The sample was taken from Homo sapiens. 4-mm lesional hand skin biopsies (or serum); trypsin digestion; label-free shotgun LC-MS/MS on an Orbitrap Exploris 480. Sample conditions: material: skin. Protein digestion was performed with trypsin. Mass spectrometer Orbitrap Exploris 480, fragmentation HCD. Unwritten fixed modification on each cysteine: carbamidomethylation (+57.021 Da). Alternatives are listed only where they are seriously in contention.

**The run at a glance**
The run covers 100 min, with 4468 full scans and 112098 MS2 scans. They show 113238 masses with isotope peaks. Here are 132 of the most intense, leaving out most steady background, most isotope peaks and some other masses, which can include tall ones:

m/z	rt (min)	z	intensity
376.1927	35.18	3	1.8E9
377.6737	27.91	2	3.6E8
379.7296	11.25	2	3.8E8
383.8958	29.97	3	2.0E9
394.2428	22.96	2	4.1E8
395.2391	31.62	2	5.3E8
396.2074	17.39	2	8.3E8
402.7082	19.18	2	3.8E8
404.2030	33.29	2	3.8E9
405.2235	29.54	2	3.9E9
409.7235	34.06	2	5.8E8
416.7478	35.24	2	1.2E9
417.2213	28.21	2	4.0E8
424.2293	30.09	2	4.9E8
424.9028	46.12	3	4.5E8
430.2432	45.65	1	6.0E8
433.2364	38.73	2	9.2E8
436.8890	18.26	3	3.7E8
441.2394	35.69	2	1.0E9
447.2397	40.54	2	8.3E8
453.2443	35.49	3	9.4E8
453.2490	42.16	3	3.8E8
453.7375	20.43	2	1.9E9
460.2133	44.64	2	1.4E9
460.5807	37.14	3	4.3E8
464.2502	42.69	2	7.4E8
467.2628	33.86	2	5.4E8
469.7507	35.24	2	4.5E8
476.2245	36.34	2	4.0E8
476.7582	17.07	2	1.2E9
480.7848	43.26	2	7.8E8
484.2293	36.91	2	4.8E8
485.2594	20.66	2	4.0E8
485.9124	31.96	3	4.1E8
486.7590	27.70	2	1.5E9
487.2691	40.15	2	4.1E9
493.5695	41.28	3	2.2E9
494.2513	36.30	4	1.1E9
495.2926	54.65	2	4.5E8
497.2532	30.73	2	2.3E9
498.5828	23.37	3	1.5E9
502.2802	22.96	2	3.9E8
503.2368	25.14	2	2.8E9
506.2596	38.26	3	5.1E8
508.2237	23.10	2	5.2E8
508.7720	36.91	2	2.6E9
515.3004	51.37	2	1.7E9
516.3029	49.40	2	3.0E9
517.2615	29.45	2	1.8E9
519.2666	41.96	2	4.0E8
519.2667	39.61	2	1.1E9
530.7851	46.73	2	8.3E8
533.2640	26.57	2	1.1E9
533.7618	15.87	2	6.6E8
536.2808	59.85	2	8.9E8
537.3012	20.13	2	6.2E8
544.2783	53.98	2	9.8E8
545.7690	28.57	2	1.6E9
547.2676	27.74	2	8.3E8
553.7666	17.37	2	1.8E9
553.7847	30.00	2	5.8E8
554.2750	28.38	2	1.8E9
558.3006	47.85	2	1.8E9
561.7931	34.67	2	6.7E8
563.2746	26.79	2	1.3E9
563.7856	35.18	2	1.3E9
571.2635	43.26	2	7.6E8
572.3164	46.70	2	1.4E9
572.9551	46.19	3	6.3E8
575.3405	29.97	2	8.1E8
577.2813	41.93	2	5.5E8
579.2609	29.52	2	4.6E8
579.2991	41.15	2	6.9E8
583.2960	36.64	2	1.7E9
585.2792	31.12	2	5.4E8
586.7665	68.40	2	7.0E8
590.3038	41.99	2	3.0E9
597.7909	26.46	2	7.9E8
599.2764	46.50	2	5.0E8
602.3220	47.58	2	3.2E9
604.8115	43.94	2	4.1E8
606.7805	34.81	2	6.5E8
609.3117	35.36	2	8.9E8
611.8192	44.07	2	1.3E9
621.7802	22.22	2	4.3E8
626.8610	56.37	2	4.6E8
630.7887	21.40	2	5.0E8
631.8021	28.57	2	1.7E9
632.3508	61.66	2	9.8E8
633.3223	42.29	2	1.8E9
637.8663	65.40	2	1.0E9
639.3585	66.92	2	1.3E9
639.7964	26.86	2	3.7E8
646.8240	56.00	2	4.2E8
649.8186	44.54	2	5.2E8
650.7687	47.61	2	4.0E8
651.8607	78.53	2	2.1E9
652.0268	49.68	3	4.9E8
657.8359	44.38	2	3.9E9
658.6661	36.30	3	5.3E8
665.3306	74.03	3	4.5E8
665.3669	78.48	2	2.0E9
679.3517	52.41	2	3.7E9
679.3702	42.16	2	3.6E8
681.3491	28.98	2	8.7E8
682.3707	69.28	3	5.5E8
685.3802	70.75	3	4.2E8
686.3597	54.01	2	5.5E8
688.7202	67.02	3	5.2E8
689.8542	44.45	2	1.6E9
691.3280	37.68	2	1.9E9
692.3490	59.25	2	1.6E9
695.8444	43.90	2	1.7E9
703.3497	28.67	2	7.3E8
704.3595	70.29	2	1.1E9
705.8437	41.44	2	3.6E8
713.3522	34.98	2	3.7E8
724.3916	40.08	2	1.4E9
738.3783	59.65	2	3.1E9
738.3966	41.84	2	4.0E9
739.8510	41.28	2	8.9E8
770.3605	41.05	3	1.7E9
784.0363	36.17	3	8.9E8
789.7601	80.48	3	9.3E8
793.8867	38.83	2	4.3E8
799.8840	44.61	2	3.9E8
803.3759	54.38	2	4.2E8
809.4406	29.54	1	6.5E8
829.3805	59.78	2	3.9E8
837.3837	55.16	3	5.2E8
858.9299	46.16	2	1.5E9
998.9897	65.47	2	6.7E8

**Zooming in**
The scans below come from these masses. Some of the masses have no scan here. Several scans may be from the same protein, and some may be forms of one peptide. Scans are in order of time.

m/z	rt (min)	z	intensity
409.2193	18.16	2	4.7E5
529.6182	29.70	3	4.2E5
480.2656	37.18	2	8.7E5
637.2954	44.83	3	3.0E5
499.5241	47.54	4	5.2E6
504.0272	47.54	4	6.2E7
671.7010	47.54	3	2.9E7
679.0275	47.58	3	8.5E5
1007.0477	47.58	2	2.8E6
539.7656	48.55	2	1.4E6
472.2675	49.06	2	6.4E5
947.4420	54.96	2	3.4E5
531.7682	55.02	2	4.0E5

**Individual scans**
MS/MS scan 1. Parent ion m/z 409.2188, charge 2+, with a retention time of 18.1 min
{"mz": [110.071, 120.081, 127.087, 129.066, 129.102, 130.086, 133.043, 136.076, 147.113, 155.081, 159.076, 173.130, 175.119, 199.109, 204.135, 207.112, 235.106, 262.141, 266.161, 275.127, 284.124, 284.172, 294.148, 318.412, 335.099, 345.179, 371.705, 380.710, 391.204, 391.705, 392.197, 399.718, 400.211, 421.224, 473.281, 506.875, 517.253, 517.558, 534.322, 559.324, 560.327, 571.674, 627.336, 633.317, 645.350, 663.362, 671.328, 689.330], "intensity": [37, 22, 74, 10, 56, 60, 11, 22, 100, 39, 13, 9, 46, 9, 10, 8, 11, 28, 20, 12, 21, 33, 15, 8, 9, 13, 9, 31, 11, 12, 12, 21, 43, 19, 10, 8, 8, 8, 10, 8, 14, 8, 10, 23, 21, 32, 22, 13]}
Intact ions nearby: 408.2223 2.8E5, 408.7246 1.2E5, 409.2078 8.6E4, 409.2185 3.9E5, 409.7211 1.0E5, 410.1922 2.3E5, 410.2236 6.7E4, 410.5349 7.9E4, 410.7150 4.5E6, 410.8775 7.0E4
Peak annotations: y1 (147.11); a2 (127.09); y1-NH3 (130.09); y1-H2O (129.10); p-H2O 2+ (400.21); b2 (155.08); H immonium (110.07); y2 (284.17); y5 (663.36); y6 2+ (380.71); b6 (671.33); b3 (284.12); y5-H2O (645.35); y2-H2O (266.16); y3 (421.22); HH internal (275.13); y4 (534.32); y6-H2O 2+ (371.71); ELHH internal (517.25)
Candidate: GPELHHK
ID confidence: confident

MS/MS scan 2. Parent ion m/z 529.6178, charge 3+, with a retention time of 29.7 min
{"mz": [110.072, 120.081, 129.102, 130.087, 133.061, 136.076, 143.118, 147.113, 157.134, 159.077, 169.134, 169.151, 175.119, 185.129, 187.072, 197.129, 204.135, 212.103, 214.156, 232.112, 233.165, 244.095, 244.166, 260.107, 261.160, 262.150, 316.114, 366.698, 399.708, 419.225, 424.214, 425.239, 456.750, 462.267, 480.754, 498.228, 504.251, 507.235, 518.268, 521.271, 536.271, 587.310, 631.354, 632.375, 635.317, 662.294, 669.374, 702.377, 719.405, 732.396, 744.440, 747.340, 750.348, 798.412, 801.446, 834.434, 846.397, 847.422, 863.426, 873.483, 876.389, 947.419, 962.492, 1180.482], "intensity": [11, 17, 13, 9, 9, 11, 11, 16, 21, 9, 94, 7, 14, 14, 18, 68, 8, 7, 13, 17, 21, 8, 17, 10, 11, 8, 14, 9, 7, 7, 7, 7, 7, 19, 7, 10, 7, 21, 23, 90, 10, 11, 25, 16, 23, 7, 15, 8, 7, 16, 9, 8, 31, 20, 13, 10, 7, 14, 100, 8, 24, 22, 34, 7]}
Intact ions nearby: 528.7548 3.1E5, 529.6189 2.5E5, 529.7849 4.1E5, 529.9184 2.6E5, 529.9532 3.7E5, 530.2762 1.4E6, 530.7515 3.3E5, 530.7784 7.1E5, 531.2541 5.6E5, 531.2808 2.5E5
Peak annotations: y4-H2O (518.27); y6 (732.40); y1 (175.12); y7 (847.42); a2 (214.16); H immonium (110.07); y11 2+ (587.31); y4 (536.27); y6 2+ (366.70); y8 2+ (480.75); y7 2+ (424.21)
Candidate: QIATGGVIDPVHSHR
ID confidence: probable

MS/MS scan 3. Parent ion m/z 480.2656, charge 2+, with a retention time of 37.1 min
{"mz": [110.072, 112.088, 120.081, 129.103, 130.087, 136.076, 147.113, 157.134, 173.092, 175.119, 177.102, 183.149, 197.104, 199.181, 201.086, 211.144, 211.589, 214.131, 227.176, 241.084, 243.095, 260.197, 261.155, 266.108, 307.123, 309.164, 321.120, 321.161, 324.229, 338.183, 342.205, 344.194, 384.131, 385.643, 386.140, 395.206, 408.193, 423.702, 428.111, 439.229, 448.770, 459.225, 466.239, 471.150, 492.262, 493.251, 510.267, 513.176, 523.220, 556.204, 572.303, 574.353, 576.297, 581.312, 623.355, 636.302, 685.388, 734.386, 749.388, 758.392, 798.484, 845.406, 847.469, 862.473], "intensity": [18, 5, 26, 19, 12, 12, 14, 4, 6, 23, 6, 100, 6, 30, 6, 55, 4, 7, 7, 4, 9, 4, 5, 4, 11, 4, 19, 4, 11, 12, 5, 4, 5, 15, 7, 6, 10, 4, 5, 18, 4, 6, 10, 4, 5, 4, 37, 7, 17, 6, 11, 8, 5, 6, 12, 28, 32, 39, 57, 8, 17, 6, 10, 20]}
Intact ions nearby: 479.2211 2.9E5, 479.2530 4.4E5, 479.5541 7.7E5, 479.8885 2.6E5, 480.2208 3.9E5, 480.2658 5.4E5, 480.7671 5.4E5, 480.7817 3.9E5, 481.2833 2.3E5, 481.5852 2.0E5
Peak annotations: a2 (183.15); y6 (749.39); b2 (211.14); y6-CH4SO (685.39); y5 (636.30); y7 (862.47); y1-H2O (129.10); y4 (523.22); y1 (147.11); y1-NH3 (130.09); b3 (324.23); y5-CH4SO (572.30); y3 (408.19); y2 (261.16); LID internal (342.21); y3-CH4SO (344.19)
Candidate: PLLIDM[+15.9949]NK
ID confidence: confident

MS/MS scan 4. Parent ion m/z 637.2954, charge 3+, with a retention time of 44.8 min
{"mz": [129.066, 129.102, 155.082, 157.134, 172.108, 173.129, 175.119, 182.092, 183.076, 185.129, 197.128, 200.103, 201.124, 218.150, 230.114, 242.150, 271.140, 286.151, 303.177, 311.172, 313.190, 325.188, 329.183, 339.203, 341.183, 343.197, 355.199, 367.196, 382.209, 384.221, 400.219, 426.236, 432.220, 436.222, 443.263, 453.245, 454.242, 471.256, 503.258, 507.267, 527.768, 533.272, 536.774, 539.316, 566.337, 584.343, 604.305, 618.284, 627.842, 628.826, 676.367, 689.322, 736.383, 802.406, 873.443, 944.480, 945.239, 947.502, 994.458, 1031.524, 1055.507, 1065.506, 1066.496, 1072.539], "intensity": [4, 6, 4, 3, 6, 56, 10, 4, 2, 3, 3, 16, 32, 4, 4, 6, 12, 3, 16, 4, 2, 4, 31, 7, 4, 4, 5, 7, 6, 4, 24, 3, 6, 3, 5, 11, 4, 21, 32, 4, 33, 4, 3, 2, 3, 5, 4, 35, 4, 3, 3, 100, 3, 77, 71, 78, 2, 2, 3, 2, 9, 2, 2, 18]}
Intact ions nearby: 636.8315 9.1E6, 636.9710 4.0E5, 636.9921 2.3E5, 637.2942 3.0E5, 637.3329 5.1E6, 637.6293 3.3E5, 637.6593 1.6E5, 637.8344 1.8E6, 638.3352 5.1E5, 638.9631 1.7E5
Peak annotations: y2 (303.18); y1 (175.12); a2 (230.11); y4 (507.27); y8 (994.46); y2-NH3 (286.15)
Candidate: EQM[+15.9949]AQQLAEETQGFQR
ID confidence: probable

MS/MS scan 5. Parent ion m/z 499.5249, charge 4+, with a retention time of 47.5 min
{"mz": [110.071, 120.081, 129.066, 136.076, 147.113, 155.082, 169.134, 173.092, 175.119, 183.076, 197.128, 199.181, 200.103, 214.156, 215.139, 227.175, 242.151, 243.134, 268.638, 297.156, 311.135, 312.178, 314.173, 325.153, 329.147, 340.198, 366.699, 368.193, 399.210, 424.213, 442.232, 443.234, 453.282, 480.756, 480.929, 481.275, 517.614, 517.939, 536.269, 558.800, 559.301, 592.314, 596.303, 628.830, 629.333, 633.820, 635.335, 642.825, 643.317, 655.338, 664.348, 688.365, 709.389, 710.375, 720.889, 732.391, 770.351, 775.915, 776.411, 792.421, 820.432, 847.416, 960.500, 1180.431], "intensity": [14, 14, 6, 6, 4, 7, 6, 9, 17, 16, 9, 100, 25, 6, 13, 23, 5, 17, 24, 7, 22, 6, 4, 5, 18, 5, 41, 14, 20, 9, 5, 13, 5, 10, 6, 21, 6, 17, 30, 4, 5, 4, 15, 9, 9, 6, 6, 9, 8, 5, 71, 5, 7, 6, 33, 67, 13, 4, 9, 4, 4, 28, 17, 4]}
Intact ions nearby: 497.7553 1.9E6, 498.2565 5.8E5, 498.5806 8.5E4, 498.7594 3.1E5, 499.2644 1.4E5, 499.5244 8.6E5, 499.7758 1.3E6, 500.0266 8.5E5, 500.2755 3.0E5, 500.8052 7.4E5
Compared with scan 2, this peptide measures about 408.24 Da heavier. Recurring here: scan 2's y1, y4, y6, y6 2+, y7, y7 2+ and y8 2+.
Peak annotations: a2 (199.18); y13 2+ (664.35); y6 (732.39); y6 2+ (366.70); y14 2+ (720.89); y4 (536.27); y7 (847.42); AQ internal (200.10); y4 2+ (268.64); b2 (227.18); EAQ-H2O internal (311.14); y3 (399.21); EAQ internal (329.15); LE internal (243.13); y8 (960.50); y1 (175.12); H immonium (110.07); y13 3+ (443.23); LE-CO internal (215.14); y8 2+ (480.76); y12 2+ isotope (629.33); PV internal (197.13); y12 2+ (628.83); y7 2+ (424.21); y15-NH3 2+ (776.41); AT[-18.0106] internal (155.08); T[-18.0106]GGV internal (297.16); y2 (312.18); QI-CO internal (214.16); PV-CO internal (169.13); y5 (635.34); y14 3+ (480.93); LEAQ internal (442.23); y10 2+ isotope (559.30); QI internal (242.15); y13-H2O 2+ (655.34); y10 2+ (558.80); y16 2+ (820.43); LEA internal (314.17); y15-H2O 2+ (775.92)
Candidate: LLEAQIAT[-18.0106]GGVIDPVHSHR
ID confidence: probable

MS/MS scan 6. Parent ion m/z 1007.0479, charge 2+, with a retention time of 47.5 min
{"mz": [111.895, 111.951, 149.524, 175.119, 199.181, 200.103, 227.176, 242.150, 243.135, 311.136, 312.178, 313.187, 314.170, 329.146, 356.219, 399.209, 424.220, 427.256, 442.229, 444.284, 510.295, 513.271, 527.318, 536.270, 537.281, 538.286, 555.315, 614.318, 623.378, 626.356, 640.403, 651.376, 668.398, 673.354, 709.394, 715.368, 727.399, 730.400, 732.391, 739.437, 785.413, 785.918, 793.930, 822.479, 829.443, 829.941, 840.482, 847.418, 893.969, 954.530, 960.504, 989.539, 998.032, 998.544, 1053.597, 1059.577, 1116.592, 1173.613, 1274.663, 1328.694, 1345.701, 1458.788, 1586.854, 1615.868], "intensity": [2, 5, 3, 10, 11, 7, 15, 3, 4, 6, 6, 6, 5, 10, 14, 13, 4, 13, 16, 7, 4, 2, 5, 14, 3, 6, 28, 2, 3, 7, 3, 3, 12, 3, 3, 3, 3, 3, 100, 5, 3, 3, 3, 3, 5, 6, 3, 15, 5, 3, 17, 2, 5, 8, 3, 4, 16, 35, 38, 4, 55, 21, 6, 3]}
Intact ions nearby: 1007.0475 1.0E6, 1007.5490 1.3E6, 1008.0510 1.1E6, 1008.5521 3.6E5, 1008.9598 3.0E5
Against scan 5, the neutral mass is about 18.01 Da heavier. Shared peaks include scan 5's b2, y1, y2, y3, y4, y6, y7 and y8. Shifted by that mass, divided by the ion's charge: scan 5's y13 2+ to 673.35, y16 2+ to 829.44.
Peak annotations: y6 (732.39); y13 (1345.70); y12 (1274.66); y11 (1173.61); b5 (555.32); y14 (1458.79); y8 (960.50); y10 (1116.59); LEAQ internal (442.23); b2 (227.18); y7 (847.42); b3 (356.22); y4 (536.27); b4 (427.26); y3 (399.21); b6 (668.40); a2 (199.18); y1 (175.12); EAQ internal (329.15); p-NH3 2+ (998.54); AQ internal (200.10); y16 2+ isotope (829.94); EAQ-H2O internal (311.14); y15 (1586.85); AQI internal (313.19); y2 (312.18); b5-NH3 (538.29); b7 (739.44); y17 2+ (893.97); a5 (527.32); LEA internal (314.17); y16 2+ (829.44); y9 (1059.58); LE internal (243.14); b8 (840.48); b6-NH3 (651.38); b10 (954.53); QI internal (242.15); y15-NH3 2+ isotope (785.92); y15 2+ (793.93); y15-NH3 2+ (785.41); y6-NH3 (715.37); b11 (1053.60); y13 2+ (673.35); a6 (640.40); b8-H2O (822.48)
Candidate: LLEAQIATGGVIDPVHSHR
ID confidence: confident

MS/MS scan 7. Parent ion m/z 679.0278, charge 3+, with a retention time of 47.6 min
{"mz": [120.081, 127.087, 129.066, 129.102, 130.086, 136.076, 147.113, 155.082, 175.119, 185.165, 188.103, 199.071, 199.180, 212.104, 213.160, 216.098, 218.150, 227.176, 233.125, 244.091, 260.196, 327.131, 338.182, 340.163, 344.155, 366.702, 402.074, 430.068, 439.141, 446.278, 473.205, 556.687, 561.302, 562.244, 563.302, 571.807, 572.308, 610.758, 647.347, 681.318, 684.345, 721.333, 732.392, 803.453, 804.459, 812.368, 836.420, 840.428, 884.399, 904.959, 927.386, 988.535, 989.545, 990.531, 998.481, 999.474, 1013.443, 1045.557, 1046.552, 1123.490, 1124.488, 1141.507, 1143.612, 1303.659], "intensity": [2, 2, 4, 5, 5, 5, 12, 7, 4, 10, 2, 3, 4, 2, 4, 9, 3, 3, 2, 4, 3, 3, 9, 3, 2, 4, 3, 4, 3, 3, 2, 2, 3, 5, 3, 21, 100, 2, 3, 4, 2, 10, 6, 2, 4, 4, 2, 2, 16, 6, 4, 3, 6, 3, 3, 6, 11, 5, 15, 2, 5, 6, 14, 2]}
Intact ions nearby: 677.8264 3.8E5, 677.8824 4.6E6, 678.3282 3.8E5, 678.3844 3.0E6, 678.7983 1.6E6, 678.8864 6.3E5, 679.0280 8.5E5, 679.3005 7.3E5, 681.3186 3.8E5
Peak annotations: y6 (732.39); y17 2+ (904.96); y6 2+ (366.70); a2 (199.18); y1 (175.12); b2 (227.18); y16 2+ (840.43); y13 2+ (684.35)
Candidate: LLEAQIATGGVIDPVHSHR with a sodium ion in place of a proton (+21.982 Da) (unlocalised)
ID confidence: possible

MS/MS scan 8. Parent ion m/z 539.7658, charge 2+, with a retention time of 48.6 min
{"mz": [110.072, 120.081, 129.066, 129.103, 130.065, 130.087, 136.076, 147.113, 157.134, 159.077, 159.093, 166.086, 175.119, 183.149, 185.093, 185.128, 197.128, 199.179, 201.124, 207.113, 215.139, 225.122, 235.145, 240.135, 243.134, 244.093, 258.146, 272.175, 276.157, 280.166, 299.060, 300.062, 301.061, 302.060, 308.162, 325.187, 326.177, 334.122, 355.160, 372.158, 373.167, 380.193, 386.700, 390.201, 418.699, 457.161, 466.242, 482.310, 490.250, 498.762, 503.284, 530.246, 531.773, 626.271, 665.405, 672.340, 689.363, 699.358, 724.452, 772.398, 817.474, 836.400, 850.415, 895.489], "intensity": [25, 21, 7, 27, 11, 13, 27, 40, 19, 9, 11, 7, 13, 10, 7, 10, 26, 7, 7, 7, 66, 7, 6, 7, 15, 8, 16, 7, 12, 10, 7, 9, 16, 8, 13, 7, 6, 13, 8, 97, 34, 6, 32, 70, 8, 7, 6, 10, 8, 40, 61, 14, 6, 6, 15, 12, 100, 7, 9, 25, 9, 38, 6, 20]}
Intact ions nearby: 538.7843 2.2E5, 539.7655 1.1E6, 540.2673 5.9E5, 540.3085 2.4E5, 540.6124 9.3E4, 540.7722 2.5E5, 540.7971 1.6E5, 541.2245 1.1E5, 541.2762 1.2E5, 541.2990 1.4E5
Peak annotations: y5 (689.36); b3-H2O (372.16); y3 (390.20); a2 (215.14); y4 (503.28); y1 (147.11); y6 (836.40); y1-H2O (129.10); y6-CH4SO (772.40); y2-H2O (258.15); b2 (243.13); y1-NH3 (130.09); M[+15.9949]W internal (334.12); y2 (276.16); y5-NH3 (672.34); W immonium (159.09); y6 2+ (418.70); NE internal (244.09); b2-H2O (225.12); y7-H2O 2+ (466.24)
Candidate: ELM[+15.9949]WLNEK
ID confidence: confident

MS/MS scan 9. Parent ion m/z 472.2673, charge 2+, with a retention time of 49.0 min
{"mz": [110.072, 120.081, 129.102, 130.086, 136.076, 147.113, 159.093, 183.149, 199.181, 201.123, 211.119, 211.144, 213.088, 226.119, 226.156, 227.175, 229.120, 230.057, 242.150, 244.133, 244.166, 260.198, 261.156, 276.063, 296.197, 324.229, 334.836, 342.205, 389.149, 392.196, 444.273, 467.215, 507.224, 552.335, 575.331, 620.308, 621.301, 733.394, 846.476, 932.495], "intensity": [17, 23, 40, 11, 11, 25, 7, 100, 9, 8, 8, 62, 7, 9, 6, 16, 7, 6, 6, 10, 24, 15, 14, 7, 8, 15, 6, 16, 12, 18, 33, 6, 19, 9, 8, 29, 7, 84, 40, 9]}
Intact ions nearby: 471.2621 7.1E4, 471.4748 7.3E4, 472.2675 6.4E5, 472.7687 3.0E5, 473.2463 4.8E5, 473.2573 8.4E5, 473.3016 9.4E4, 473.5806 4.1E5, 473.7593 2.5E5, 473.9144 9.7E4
Relative to scan 3, the neutral mass is about 16.00 Da lighter. Recurring here: scan 3's b2, b3, y1 and y2. Moved by the same mass: scan 3's y3 to 392.20, y4 to 507.22, y5 to 620.31, y6 to 733.39, y7 to 846.48.
Peak annotations: a2 (183.15); y6 (733.39); b2 (211.14); y1-H2O (129.10); y7 (846.48); y5 (620.31); y1 (147.11); y4 (507.22); y3 (392.20); LID internal (342.21); LL internal (227.18); b3 (324.23); y2 (261.16); y1-NH3 (130.09); LL-CO internal (199.18); b5 (552.34); ID-CO internal (201.12); ID internal (229.12)
Candidate: PLLIDMNK
ID confidence: confident

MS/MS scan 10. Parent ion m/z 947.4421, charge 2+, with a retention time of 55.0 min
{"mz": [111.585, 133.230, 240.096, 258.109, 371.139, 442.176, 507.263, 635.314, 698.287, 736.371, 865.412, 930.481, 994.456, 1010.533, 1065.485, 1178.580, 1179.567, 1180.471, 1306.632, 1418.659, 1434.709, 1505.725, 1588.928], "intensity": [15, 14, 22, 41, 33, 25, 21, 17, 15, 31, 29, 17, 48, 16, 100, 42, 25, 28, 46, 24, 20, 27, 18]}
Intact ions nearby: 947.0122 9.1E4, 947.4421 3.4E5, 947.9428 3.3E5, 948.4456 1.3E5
Peak annotations: y9 (1065.49); y8 (994.46); y11 (1306.63); y10 (1178.58); b2 (258.11); b3-H2O (371.14); y6 (736.37); y7 (865.41); y13 (1505.73); b4-H2O (442.18); b2-H2O (240.10); y4 (507.26); y12 (1434.71); y5 (635.31); b6-H2O (698.29)
Candidate: EQMAQQLAEETQGFQR
ID confidence: confident

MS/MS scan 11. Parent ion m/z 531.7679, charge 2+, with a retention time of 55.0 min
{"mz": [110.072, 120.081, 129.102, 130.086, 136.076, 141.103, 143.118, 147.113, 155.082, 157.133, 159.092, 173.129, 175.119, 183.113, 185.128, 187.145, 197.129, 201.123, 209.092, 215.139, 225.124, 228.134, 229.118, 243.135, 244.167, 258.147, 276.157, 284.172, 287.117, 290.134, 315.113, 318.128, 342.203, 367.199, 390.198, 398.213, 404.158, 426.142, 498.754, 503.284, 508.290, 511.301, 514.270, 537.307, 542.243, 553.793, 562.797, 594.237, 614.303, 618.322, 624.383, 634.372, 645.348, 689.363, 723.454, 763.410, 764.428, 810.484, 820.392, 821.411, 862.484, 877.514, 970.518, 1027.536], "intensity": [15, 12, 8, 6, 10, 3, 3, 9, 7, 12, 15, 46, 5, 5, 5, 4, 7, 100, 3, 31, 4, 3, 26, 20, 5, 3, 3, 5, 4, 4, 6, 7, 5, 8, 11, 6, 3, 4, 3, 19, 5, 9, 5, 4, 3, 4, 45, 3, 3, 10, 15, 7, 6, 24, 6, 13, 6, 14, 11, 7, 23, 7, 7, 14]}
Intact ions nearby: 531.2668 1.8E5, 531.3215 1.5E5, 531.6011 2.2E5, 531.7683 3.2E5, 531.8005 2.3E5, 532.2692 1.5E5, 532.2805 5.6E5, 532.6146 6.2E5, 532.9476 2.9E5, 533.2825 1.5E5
Compared with scan 8, the neutral mass is about 16.00 Da lighter. Recurring here: scan 8's b2, y1, y2, y3, y4 and y5.
Peak annotations: a2 (215.14); y5 (689.36); b2 (243.14); y4 (503.28); W immonium (159.09); y3 (390.20); y1 (147.11); y1-H2O (129.10); y1-NH3 (130.09); b2-H2O (225.12); y2 (276.16); y2-H2O (258.15); b4-H2O (542.24)
Candidate: ELMWLNEK
ID confidence: confident
Further peaks fit a co-eluting peptide: DLLEPGCSVLLNHK [z=3] - b2 (229.12); y2 (284.17); b3 (342.20); y3 (398.21); y4 (511.30); y5 (624.38); y6 (723.45); y7 (810.48); y8 (970.52); y9 (1027.54)

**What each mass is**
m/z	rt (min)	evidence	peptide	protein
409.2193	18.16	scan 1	GPELHHK	PLEC
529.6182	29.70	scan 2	QIATGGVIDPVHSHR	PLEC (or a close relative)
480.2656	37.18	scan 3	PLLIDM[+15.9949]NK	PLEC
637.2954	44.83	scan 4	EQM[+15.9949]AQQLAEETQGFQR	PLEC
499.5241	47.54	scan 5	LLEAQIAT[-18.0106]GGVIDPVHSHR	PLEC (or a close relative)
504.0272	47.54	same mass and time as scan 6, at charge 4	LLEAQIATGGVIDPVHSHR	PLEC (or a close relative)
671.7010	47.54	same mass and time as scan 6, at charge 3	LLEAQIATGGVIDPVHSHR	PLEC (or a close relative)
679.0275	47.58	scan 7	LLEAQIATGGVIDPVHSHR + a sodium ion in place of a proton (+21.982 Da) (site open) (only a guess)	PLEC (or a close relative), if the peptide is right
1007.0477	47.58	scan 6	LLEAQIATGGVIDPVHSHR	PLEC (or a close relative)
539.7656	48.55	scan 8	ELM[+15.9949]WLNEK	PLEC
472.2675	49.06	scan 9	PLLIDMNK	PLEC
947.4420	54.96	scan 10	EQMAQQLAEETQGFQR	PLEC
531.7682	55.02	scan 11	ELMWLNEK	PLEC

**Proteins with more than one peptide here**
- Scans 1, 2, 3, 4, 5, 6, 8, 9, 10 and 11: 6 peptides of Plectin (PLEC, Q15149). These scans cover residues 339-346, 765-772, 2488-2503, 2897-2903 and 2942-2960 of its 4684 residues. 2 of the peptides could also come from a close relative. Scan 7 may belong here too.